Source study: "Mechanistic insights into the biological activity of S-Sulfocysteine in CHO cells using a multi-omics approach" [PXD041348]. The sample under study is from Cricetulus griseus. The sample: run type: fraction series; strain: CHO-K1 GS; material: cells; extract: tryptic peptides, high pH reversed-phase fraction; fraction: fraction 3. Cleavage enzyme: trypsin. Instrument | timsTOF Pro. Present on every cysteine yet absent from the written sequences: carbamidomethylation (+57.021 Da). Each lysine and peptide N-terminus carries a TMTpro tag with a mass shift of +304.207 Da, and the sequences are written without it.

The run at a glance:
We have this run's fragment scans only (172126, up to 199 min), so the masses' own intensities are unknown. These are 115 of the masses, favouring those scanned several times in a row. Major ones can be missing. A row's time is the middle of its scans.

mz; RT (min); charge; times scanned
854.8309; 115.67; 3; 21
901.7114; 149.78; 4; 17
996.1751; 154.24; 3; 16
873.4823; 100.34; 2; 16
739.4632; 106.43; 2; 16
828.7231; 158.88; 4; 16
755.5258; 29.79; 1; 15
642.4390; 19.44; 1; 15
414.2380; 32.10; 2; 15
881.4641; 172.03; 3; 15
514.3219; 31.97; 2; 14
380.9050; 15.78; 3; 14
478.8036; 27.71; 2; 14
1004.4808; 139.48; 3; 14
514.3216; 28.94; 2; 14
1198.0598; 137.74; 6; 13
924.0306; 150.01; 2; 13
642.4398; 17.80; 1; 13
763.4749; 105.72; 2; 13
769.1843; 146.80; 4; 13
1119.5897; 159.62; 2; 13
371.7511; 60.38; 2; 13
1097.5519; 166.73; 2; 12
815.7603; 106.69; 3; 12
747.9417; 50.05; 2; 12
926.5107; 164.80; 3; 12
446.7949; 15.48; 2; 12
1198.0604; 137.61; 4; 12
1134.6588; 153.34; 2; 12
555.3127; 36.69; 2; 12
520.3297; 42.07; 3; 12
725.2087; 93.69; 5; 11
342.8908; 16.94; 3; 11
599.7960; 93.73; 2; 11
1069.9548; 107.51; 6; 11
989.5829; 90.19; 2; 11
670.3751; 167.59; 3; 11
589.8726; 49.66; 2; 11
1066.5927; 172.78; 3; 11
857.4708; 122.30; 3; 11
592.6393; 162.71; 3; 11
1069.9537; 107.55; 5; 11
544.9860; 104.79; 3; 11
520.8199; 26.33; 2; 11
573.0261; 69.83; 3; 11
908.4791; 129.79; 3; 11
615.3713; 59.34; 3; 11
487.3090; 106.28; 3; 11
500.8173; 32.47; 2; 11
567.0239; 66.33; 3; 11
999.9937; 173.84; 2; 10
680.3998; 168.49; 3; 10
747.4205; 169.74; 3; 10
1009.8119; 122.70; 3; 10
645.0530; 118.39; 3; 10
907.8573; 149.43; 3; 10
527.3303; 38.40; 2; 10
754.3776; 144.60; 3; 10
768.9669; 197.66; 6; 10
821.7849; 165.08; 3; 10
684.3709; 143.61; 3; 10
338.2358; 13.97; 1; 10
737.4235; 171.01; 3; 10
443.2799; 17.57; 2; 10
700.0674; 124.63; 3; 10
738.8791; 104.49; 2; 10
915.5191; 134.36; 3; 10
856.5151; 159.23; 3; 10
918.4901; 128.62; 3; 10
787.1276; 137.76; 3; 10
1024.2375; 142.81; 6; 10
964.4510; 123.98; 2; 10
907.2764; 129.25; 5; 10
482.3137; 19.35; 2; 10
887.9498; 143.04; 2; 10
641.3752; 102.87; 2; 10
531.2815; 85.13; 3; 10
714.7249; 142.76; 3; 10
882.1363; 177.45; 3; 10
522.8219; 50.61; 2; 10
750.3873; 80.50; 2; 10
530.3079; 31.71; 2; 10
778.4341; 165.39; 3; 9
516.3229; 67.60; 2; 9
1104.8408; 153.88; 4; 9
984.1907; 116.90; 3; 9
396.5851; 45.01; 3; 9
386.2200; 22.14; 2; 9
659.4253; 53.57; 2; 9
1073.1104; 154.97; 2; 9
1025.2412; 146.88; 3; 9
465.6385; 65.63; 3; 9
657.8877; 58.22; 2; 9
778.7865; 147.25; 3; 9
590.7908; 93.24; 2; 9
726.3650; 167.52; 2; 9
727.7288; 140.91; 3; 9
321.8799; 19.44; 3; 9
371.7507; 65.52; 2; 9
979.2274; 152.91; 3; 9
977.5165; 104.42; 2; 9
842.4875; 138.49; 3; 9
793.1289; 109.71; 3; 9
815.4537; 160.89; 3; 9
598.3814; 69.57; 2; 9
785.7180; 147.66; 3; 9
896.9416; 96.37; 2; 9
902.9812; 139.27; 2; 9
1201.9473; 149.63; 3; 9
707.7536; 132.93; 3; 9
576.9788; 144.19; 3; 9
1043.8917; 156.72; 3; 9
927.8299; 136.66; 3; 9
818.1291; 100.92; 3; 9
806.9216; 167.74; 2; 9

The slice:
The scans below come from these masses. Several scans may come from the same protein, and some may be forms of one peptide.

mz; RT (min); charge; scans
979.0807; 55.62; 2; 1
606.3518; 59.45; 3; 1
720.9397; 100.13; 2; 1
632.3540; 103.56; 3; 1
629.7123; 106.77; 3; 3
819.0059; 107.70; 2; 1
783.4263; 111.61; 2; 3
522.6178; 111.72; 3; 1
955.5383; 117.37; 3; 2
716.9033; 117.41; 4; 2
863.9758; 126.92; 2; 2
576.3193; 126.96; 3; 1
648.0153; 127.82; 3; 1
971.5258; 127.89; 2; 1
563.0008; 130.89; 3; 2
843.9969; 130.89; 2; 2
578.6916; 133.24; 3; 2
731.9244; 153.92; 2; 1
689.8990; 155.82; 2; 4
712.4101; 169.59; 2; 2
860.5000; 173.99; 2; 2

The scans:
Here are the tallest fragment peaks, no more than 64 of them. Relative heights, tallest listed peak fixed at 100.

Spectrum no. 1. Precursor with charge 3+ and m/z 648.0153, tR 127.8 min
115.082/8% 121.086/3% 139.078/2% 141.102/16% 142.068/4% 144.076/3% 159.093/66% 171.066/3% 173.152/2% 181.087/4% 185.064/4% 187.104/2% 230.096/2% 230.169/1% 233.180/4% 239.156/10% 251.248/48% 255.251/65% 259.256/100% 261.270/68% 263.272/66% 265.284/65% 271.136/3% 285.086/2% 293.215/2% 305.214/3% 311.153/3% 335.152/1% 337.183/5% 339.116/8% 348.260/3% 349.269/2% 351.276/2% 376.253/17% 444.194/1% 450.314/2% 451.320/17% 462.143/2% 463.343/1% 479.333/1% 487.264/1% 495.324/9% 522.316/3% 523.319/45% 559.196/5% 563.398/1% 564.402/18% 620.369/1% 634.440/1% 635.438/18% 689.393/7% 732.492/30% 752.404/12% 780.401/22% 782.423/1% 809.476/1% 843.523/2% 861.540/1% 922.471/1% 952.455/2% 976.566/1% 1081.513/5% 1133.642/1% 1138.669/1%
Annotated peaks:
y1+	451.320
y2+	564.402
y3+	635.438
y4+	732.492
y5+	861.540
y6+	976.566
b1+	376.253
b2+	523.319
b3+	620.369
b4+	780.401
b6+	1081.513
y5-H2O+	843.523
a1+	348.260
a2+	495.324
a4+	752.404
int. CWD	462.143
int. PCWD	559.196
immonium W	159.093
whole tag	305.214
Best hit: AFPCWDEPAIK (0.99)
From: Importin subunit beta-1 (H671_7g18578, A0A061HXH9)

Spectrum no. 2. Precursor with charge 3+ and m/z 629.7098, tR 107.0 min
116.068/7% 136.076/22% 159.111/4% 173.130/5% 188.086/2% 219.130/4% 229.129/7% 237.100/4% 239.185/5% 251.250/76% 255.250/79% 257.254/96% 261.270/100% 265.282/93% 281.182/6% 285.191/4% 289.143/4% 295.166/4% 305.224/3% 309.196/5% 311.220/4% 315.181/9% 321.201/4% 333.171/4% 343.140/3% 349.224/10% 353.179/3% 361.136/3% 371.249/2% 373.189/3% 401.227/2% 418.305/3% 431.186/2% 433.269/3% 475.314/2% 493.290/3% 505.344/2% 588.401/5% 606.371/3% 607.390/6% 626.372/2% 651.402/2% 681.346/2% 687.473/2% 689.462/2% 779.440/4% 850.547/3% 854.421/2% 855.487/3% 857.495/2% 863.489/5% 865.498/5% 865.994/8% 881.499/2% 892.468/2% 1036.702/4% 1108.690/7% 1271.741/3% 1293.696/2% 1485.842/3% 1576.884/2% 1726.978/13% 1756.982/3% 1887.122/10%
Annotated peaks:
y6+	779.440
b1+	418.305
b4+	1108.690
b5+	1271.741
p+	1887.122
immonium Y	136.076
Best hit: LKEEYQSLIR (0.85); another sequence or form (0.15)
From: Ubiquitin-fold modifier-conjugating enzyme 1 (Ufc1, G3HU13)

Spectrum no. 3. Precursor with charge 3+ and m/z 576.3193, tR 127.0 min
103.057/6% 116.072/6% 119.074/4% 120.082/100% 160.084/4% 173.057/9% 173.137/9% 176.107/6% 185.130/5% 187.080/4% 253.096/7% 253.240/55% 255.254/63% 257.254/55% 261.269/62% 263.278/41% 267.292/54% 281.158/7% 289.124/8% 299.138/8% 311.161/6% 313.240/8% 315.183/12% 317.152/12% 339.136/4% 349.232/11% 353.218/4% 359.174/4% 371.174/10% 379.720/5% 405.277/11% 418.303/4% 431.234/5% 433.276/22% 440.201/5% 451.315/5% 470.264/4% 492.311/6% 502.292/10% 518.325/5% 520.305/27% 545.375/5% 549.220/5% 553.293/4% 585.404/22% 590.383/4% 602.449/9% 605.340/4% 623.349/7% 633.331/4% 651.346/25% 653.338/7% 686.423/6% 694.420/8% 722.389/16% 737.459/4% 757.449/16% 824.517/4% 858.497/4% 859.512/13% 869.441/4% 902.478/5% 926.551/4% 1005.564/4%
Annotated peaks:
y5+	585.404
y7+	757.449
y8+	858.497
y9+	1005.564
b1+	433.276
b2+	520.305
b3+	651.346
b4+	722.389
b5+	869.441
b2-H2O+	502.292
b3-H2O+	633.331
a1+	405.277
a2+	492.311
a3+	623.349
immonium F	120.082
Best hit: QSMAFTGDALLIR (0.99)
From: Persulfide dioxygenase ETHE1, mitochondrial (Ethe1, A0A8C2LC08)

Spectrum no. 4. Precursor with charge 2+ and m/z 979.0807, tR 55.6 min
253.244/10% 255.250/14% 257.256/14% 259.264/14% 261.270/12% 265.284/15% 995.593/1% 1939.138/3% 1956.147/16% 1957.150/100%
Annotated peaks:
b3+	995.593
p+	1957.150
Best hit: KEEPSNNVK (0.60); another sequence or form (0.40)
From: Importin subunit beta-1 (H671_7g18578, A0A061HXH9), if the peptide is right

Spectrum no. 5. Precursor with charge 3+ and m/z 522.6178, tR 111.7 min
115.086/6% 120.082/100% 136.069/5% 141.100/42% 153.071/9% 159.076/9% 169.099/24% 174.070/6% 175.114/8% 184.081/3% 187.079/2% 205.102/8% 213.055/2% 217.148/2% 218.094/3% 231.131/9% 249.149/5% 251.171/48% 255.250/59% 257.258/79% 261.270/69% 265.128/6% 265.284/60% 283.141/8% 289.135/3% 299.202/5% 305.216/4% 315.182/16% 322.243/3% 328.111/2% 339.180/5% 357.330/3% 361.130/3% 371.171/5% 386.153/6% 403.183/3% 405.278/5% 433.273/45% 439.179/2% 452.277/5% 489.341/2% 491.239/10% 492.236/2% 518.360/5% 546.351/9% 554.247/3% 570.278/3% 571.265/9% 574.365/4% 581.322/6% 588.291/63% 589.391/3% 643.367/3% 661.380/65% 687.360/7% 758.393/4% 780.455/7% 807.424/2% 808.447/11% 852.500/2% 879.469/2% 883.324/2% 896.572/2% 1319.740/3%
Annotated peaks:
y4+	491.239
y5+	588.291
y6+	687.360
y7+	758.393
b1+	433.273
b2+	546.351
b3+	661.380
b4+	808.447
y2-NH3+	289.135
y5-NH3+	571.265
b3-H2O+	643.367
a1+	405.278
a2+	518.360
a4+	780.455
int. PAN	283.141
immonium F	120.082
whole tag	305.216
Best hit: QIDFAVPANMR (0.99)
From: Persulfide dioxygenase ETHE1, mitochondrial (Ethe1, A0A8C2LC08)

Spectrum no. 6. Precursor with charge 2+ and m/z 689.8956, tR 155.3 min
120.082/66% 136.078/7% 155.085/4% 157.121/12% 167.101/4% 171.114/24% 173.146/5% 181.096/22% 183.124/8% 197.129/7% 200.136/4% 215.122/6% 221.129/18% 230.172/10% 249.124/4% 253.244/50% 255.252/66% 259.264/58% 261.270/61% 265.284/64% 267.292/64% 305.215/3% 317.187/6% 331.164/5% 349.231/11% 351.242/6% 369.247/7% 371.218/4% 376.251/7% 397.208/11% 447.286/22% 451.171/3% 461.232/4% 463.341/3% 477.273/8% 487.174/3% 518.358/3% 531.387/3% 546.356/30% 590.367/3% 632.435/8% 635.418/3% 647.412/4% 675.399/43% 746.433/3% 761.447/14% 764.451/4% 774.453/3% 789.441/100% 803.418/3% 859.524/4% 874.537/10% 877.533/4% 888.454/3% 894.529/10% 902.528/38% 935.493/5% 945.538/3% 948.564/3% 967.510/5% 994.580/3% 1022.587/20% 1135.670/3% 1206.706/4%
Annotated peaks:
y4+	477.273
b1+	376.251
b2+	447.286
b3+	546.356
b4+	675.399
b5+	789.441
b6+	902.528
a3+	518.358
a5+	761.447
immonium F	120.082
whole tag	305.215
Best hit: AAVENLPTFL (0.98)
From: a variant or close relative of Importin subunit beta-1 (H671_7g18578, A0A061HXH9)

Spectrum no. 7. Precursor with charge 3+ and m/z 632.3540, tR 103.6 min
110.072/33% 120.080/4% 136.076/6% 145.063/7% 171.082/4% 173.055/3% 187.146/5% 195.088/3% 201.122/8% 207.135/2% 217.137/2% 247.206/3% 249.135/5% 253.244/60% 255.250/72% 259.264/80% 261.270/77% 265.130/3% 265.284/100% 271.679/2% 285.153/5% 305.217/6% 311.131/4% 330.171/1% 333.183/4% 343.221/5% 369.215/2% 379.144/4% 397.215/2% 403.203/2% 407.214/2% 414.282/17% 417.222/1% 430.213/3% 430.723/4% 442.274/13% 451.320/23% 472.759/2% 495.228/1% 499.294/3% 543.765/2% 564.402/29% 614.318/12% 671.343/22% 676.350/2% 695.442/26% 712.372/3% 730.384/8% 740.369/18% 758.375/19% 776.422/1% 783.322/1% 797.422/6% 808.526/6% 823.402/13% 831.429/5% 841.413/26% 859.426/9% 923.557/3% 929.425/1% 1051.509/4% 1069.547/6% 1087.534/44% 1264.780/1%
Annotated peaks:
y1+	451.320
y2+	564.402
y3+	695.442
y4+	808.526
y5+	923.557
b1+	442.274
b2+	499.294
b3+	614.318
b4+	671.343
b5+	758.375
b6+	859.426
b6++	430.213
b8+	1087.534
b5-H2O+	740.369
b6-H2O+	841.413
a1+	414.282
a5+	730.384
a6+	831.429
immonium H	110.072
whole tag	305.217
Best hit: HGDGSTLDIMLK (0.99)
From: Importin subunit beta-1 (H671_7g18578, A0A061HXH9)

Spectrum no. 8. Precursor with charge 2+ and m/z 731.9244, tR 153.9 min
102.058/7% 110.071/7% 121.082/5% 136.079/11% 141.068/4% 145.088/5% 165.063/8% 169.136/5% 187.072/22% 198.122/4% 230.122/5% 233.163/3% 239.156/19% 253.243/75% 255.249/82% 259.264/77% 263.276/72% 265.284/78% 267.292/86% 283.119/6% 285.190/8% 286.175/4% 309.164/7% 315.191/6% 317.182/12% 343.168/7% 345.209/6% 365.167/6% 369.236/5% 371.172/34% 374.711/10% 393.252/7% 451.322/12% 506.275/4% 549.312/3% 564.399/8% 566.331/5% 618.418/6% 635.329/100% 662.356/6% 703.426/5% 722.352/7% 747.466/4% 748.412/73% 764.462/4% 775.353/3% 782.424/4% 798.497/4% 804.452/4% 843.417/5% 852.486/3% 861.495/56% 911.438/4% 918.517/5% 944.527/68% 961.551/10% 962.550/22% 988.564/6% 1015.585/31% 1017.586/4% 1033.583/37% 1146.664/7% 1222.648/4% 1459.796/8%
Annotated peaks:
y3+	317.182
b3+	635.329
b4+	748.412
b5+	861.495
b6+	962.550
b7+	1033.583
b8+	1146.664
y2-NH3+	187.072
b6-H2O+	944.527
int. LTA	286.175
Best hit: SNEILTAIIQG (0.99)
From: Importin subunit beta-1 (H671_7g18578, A0A061HXH9)

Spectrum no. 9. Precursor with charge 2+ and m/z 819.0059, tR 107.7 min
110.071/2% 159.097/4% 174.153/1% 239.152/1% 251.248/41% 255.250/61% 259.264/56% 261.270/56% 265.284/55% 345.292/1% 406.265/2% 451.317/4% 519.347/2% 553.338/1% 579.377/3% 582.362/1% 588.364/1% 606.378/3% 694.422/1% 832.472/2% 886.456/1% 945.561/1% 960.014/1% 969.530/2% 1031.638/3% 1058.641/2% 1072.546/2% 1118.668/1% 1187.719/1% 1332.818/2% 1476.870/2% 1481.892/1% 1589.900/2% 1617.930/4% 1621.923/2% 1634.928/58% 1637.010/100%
Annotated peaks:
y1+	451.317
y2+	579.377
y6+	1031.638
y7+	1118.668
b1+	406.265
b2+	519.347
b3+	606.378
b5+	832.472
b6+	945.561
b7+	1058.641
b3-H2O+	588.364
p+	1637.010
Best hit: TLSPELIQK (0.90)
From: Importin subunit beta-1 (H671_7g18578, A0A061HXH9)

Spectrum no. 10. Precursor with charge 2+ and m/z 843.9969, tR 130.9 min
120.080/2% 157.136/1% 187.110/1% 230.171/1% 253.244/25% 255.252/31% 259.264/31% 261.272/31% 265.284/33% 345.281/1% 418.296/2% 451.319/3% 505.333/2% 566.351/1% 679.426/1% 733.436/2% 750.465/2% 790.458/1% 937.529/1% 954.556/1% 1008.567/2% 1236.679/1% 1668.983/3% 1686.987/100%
Annotated peaks:
y1+	451.319
y2+	566.351
y3+	679.426
y4+	750.465
y6+	954.556
b1+	418.296
b2+	505.333
b4+	733.436
b5+	790.458
b6+	937.529
b7+	1008.567
b9+	1236.679
p+	1686.987
immonium F	120.080
Best hit: LSVEGFALDK (0.90)
From: Importin subunit beta-1 (H671_7g18578, A0A061HXH9)

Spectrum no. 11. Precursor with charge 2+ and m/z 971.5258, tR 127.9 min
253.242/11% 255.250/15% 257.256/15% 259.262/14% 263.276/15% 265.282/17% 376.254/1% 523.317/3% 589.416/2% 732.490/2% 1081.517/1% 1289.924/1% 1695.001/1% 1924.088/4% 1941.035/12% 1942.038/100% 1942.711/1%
Same neutral mass as scan 1, in a different charge state and at about the same time. Shared peaks include scan 1's b1+, b2+, b6+ and y4+.
Annotated peaks:
y4+	732.490
b1+	376.254
b2+	523.317
b6+	1081.517
p+	1942.038
Best hit: AFPCWDEPAIK (0.90)
From: Importin subunit beta-1 (H671_7g18578, A0A061HXH9)

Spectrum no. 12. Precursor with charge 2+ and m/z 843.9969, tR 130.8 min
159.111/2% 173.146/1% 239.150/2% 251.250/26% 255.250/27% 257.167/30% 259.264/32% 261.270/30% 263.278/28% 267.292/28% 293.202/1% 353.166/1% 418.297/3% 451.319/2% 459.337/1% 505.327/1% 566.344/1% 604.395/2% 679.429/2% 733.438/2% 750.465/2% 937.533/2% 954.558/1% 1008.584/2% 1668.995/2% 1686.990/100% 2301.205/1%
Same precursor as scan 10 and at about the same time. Shared peaks include that scan's b2+, b4+, b6+, y1+, y2+, y3+, y4+ and y6+.
Annotated peaks:
y1+	451.319
y2+	566.344
y3+	679.429
y4+	750.465
y6+	954.558
b1+	418.297
b2+	505.327
b3+	604.395
b4+	733.438
b6+	937.533
p+	1686.990
Best hit: LSVEGFALDK (0.90)
From: Importin subunit beta-1 (H671_7g18578, A0A061HXH9)

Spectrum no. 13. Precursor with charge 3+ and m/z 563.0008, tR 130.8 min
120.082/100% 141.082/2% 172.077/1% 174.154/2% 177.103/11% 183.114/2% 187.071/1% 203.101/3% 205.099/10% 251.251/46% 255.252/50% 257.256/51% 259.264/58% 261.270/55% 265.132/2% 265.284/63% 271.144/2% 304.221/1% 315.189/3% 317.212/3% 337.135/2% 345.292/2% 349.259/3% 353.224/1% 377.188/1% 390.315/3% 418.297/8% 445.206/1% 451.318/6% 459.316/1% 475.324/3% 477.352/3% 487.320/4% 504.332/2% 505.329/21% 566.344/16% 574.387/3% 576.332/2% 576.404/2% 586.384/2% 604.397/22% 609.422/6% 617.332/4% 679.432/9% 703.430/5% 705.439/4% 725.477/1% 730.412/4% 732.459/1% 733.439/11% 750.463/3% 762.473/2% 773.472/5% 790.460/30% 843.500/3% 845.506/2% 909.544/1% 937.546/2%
The same neutral mass as scan 10, at another charge and at about the same time. Shared peaks include that scan's b1+, b2+, b4+, b5+, y1+, y2+, y3+ and y4+.
Annotated peaks:
y1+	451.318
y2+	566.344
y3+	679.432
y4+	750.463
b1+	418.297
b2+	505.329
b3+	604.397
b4+	733.439
b5+	790.460
y4-H2O+	732.459
b2-H2O+	487.320
b3-H2O+	586.384
a3+	576.404
a4+	705.439
immonium F	120.082
Best hit: LSVEGFALDK (0.99)
From: Importin subunit beta-1 (H671_7g18578, A0A061HXH9)

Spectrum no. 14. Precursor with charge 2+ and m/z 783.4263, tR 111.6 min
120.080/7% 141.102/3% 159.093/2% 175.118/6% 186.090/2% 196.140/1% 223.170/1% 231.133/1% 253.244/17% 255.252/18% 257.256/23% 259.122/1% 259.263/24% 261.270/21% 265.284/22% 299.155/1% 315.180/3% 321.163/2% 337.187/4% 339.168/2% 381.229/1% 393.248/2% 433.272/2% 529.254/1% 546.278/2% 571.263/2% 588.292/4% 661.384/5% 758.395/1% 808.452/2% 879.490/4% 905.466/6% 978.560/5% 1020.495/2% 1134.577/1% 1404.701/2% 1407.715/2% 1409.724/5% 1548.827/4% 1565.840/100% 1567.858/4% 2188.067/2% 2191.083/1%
The same neutral mass as scan 5, in a different charge state and at about the same time. Recurring here: that scan's b1+, b3+, b4+, y5+ and y7+.
Annotated peaks:
y1+	175.118
y5+	588.292
y7+	758.395
y8+	905.466
y9+	1020.495
b1+	433.272
b3+	661.384
b4+	808.452
b5+	879.490
b6+	978.560
y5-NH3+	571.263
p+	1565.840
immonium F	120.080
Best hit: QIDFAVPANMR (0.90)
From: Persulfide dioxygenase ETHE1, mitochondrial (Ethe1, A0A8C2LC08)

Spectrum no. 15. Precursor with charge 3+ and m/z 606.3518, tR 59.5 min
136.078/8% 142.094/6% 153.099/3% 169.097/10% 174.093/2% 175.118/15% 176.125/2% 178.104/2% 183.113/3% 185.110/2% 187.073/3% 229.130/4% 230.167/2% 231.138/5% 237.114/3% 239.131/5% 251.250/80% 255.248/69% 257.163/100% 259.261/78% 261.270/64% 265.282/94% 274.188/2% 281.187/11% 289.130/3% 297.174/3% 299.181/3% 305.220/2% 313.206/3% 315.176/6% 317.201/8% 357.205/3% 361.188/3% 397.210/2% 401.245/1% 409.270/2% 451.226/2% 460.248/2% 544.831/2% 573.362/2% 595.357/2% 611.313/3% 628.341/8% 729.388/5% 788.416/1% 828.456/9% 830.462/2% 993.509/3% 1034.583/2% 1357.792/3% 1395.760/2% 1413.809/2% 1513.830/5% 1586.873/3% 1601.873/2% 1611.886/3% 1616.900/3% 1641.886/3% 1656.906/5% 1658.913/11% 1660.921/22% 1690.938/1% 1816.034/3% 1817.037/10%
Annotated peaks:
y1+	175.118
y2+	274.188
y4+	460.248
y6+	628.341
y7+	729.388
y9+	993.509
b4++	544.831
b5++	595.357
b7+	1357.792
y2-NH3+	257.163
y6-NH3+	611.313
p+	1817.037
immonium Y	136.078
Best hit: SKYTTPAGEVR (0.99)
From: Importin subunit beta-1 (H671_7g18578, A0A061HXH9)

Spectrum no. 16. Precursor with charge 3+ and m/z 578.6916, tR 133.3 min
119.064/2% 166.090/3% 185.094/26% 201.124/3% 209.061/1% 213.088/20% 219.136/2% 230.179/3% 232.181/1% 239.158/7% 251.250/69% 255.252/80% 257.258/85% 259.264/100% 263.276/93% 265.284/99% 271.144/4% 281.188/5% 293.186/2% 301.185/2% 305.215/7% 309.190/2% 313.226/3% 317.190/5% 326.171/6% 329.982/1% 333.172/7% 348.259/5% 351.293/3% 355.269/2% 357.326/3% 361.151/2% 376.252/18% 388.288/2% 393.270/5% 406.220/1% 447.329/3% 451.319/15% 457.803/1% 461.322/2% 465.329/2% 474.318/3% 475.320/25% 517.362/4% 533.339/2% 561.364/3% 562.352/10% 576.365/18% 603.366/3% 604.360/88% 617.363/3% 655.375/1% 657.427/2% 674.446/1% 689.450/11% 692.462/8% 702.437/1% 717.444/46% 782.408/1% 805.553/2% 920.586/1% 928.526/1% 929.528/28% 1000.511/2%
Annotated peaks:
y1+	451.319
y3+	692.462
y4+	805.553
y5+	920.586
b1+	376.252
b2+	475.320
b3+	604.360
b4+	717.444
b6+	929.528
y2-H2O+	561.364
y2-NH3+	562.352
a1+	348.259
a2+	447.329
a3+	576.365
a4+	689.450
int. IPD	326.171
whole tag	305.215
Best hit: AVEIPDLIQK (0.99)
From: Ubiquitin-fold modifier-conjugating enzyme 1 (Ufc1, G3HU13)

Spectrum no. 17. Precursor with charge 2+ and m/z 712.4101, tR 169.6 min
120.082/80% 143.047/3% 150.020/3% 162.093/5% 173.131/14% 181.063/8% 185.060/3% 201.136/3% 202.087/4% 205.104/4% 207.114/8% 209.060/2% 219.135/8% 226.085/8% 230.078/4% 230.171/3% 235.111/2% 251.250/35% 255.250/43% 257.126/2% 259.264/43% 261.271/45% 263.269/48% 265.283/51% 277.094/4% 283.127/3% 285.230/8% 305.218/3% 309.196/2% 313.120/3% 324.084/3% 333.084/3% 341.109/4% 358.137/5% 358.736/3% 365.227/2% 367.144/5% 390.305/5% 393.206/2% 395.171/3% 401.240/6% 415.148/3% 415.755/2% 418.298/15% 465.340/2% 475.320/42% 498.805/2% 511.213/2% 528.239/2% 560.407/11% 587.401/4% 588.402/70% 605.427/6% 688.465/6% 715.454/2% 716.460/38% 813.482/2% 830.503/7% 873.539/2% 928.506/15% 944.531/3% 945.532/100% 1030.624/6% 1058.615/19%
Annotated peaks:
y2+	219.135
b1+	418.298
b2+	475.320
b3+	588.402
b4+	716.460
b5+	830.503
b6+	945.532
b7+	1058.615
b5-NH3+	813.482
b6-NH3+	928.506
a1+	390.305
a3+	560.407
a4+	688.465
a7+	1030.624
int. ND	230.078
int. QND	358.137
immonium F	120.082
Best hit: LGLQNDLFSL (0.99)
From: Importin subunit beta-1 (H671_7g18578, A0A061HXH9)

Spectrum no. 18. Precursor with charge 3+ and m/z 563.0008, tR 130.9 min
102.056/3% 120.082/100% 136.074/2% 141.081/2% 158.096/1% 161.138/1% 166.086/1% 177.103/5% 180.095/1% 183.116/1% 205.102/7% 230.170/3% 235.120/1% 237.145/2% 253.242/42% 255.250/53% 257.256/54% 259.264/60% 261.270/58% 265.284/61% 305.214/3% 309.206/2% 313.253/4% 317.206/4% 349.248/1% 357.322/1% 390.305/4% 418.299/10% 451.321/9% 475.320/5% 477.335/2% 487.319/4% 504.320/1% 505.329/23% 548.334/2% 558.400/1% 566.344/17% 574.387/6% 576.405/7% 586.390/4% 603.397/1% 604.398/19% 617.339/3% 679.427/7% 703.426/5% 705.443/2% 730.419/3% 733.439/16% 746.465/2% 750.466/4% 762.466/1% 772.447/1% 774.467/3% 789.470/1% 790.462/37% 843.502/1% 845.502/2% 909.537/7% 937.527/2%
Same precursor as scan 13 and at about the same time. The peaks in common include that scan's b2+, b3+, b4+, b5+, y1+, y2+, y3+ and y4+.
Annotated peaks:
y1+	451.321
y2+	566.344
y3+	679.427
y4+	750.466
b1+	418.299
b2+	505.329
b3+	604.398
b4+	733.439
b5+	790.462
b6+	937.527
y2-H2O+	548.334
b2-H2O+	487.319
b3-H2O+	586.390
b5-H2O+	772.447
a1+	390.305
a2+	477.335
a3+	576.405
a4+	705.443
a5+	762.466
a6+	909.537
immonium E	102.056
immonium F	120.082
whole tag	305.214
Best hit: LSVEGFALDK (0.99)
From: Importin subunit beta-1 (H671_7g18578, A0A061HXH9)

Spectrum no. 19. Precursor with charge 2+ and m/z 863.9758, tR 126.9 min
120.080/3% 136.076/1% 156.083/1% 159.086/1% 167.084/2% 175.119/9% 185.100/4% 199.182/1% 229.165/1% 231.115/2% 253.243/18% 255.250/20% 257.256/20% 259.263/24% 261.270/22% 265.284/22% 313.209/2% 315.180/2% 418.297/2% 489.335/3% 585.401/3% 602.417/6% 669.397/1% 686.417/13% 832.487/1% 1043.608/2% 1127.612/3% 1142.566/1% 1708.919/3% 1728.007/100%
Annotated peaks:
y1+	175.119
y5+	585.401
b8+	1142.566
immonium F	120.080
Best hit: QSMAFTGDALLIR (0.60); another sequence or form (0.40)
From: Persulfide dioxygenase ETHE1, mitochondrial (Ethe1, A0A8C2LC08), if the peptide is right

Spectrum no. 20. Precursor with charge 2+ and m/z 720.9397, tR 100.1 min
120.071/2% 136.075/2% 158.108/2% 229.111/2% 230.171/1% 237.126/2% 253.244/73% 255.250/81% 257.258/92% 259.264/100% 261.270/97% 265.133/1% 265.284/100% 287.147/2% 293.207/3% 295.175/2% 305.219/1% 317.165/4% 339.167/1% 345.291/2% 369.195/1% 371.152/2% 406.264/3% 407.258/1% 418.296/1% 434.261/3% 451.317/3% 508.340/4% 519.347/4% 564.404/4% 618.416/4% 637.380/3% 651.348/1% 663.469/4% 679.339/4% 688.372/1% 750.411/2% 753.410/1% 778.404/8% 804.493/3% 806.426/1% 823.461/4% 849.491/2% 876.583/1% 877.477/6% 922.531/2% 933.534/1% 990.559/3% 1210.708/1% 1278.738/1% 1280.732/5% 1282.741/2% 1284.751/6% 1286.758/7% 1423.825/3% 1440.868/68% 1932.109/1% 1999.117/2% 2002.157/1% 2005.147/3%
Annotated peaks:
y1+	451.317
y2+	564.404
y3+	663.469
y5+	876.583
b1+	434.261
b3+	679.339
b4+	778.404
b5+	877.477
b6+	990.559
a1+	406.264
a3+	651.348
a4+	750.411
p+	1440.868
Best hit: EMNVVLK (0.85); another sequence or form (0.15)
From: Importin subunit beta-1 (H671_7g18578, A0A061HXH9)
Likely co-fragmented peptide: TIVWEGK, 2+, precursor 720.94. Ions: y2+ 508.340, b2+ 519.347, b3+ 618.416, y3+ 637.380, b4+ 804.493, y4+ 823.461, y5+ 922.531, b5+ 933.534

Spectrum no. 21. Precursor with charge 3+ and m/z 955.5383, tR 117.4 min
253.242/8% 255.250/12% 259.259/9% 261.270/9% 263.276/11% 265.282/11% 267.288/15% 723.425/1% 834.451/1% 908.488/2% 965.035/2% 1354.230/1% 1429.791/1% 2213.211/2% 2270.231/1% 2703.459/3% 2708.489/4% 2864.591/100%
Annotated peaks:
y5+	723.425
b5+	834.451
b14++	908.488
b15++	965.035
b19+	2213.211
b20+	2270.231
p+	2864.591
Best hit: ALSEEVRPQDTVSVIGGVAGGSK (0.90)
From: Importin subunit beta-1 (H671_7g18578, A0A061HXH9)

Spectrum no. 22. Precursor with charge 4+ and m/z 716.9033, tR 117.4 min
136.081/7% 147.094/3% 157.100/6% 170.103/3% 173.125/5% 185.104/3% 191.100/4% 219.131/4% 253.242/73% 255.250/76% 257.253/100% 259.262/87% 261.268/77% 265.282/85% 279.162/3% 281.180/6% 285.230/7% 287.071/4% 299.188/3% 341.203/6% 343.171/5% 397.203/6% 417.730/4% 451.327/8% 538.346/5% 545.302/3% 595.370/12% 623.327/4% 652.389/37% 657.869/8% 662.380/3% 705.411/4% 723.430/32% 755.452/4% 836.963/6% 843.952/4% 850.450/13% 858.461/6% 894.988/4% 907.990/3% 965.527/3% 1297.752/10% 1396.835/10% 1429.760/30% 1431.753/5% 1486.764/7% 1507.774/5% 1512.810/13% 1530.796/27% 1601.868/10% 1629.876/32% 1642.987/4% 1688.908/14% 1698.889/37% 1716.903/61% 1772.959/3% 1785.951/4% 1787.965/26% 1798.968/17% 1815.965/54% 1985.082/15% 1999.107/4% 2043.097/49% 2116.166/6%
Annotated peaks:
y1+	451.327
y2+	538.346
y3+	595.370
y4+	652.389
y5+	723.430
b4+	705.411
b9++	657.869
b10+	1429.760
b11+	1530.796
b12+	1629.876
b13+	1716.903
b14+	1815.965
b17+	2043.097
b11-H2O+	1512.810
b13-H2O+	1698.889
b13-NH3++	850.450
b14-NH3+	1798.968
a12+	1601.868
a13+	1688.908
a14+	1787.965
Best hit: ALSEEVRPQDTVSVIGGVAGGSK (0.99)
From: Importin subunit beta-1 (H671_7g18578, A0A061HXH9)

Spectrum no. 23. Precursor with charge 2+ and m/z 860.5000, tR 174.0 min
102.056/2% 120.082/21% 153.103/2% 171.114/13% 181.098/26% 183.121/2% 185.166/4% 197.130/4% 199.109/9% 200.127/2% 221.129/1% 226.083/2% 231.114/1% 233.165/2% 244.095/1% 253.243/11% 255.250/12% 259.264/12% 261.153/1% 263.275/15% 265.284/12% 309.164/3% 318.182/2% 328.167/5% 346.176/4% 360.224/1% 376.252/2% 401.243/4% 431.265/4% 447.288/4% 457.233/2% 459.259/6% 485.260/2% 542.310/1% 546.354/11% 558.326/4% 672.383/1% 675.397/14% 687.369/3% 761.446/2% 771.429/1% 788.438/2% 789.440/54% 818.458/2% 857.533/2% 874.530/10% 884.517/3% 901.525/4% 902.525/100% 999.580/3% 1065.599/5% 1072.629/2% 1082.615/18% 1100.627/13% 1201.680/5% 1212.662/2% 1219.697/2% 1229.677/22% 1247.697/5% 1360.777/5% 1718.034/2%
Relative to scan 6, this peptide measures about 341.21 Da heavier. The peaks in common include scan 6's b1+, b2+, b3+, b4+, b5+ and b6+.
Annotated peaks:
y7+	818.458
b1+	376.252
b2+	447.288
b3+	546.354
b4+	675.397
b5+	789.440
b6+	902.525
b7+	999.580
b8+	1100.627
b9+	1247.697
b10+	1360.777
b5-H2O+	771.429
b6-H2O+	884.517
b8-H2O+	1082.615
b9-H2O+	1229.677
a5+	761.446
a6+	874.530
a8+	1072.629
a9+	1219.697
int. AV	171.114
int. PT-H2O	181.098
int. PT	199.109
int. PTF-H2O	328.167
int. PTF	346.176
int. LPTF	459.259
int. PTFLV	558.326
int. PTFLVE	687.369
immonium E	102.056
immonium F	120.082
Best hit: AAVENLPTFLVEL (0.99)
From: a variant or close relative of Importin subunit beta-1 (H671_7g18578, A0A061HXH9)

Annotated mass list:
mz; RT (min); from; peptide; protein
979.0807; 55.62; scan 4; KEEPSNNVK (uncertain); Importin subunit beta-1 (A0A061HXH9), if the peptide is right
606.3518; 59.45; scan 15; SKYTTPAGEVR; Importin subunit beta-1 (A0A061HXH9)
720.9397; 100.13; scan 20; EMNVVLK; Importin subunit beta-1 (A0A061HXH9)
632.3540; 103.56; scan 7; HGDGSTLDIMLK; Importin subunit beta-1 (A0A061HXH9)
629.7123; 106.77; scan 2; LKEEYQSLIR; Ufc1
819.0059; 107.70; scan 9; TLSPELIQK; Importin subunit beta-1 (A0A061HXH9)
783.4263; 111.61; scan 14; QIDFAVPANMR; Ethe1
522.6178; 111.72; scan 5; QIDFAVPANMR; Ethe1
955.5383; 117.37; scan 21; ALSEEVRPQDTVSVIGGVAGGSK; Importin subunit beta-1 (A0A061HXH9)
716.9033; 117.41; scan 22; ALSEEVRPQDTVSVIGGVAGGSK; Importin subunit beta-1 (A0A061HXH9)
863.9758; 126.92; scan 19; QSMAFTGDALLIR (uncertain); Ethe1, if the peptide is right
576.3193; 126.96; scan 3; QSMAFTGDALLIR; Ethe1
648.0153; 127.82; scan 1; AFPCWDEPAIK; Importin subunit beta-1 (A0A061HXH9)
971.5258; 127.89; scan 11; AFPCWDEPAIK; Importin subunit beta-1 (A0A061HXH9)
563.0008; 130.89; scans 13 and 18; LSVEGFALDK; Importin subunit beta-1 (A0A061HXH9)
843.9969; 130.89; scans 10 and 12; LSVEGFALDK; Importin subunit beta-1 (A0A061HXH9)
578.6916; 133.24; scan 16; AVEIPDLIQK; Ufc1
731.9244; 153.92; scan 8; SNEILTAIIQG; Importin subunit beta-1 (A0A061HXH9)
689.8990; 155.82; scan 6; AAVENLPTFL; a variant or close relative of Importin subunit beta-1 (A0A061HXH9)
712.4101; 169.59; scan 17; LGLQNDLFSL; Importin subunit beta-1 (A0A061HXH9)
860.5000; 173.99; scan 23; AAVENLPTFLVEL; a variant or close relative of Importin subunit beta-1 (A0A061HXH9)

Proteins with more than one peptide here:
- Scans 1, 6, 7, 8, 9, 10, 11, 12, 13, 15, 17, 18, 20, 21, 22 and 23: 11 peptides of Importin subunit beta-1 (H671_7g18578, A0A061HXH9) or of its close relatives. Scan 4 may belong here too.
- Scans 2 and 16: 2 peptides of Ubiquitin-fold modifier-conjugating enzyme 1 (Ufc1, G3HU13). These scans cover residues 32-41 and 147-156 of its 167 residues.
- Scans 3, 5 and 14: 2 peptides of Persulfide dioxygenase ETHE1, mitochondrial (Ethe1, A0A8C2LC08). These scans cover residues 147-159 and 236-246 of its 254 residues. Scan 19 may belong here too.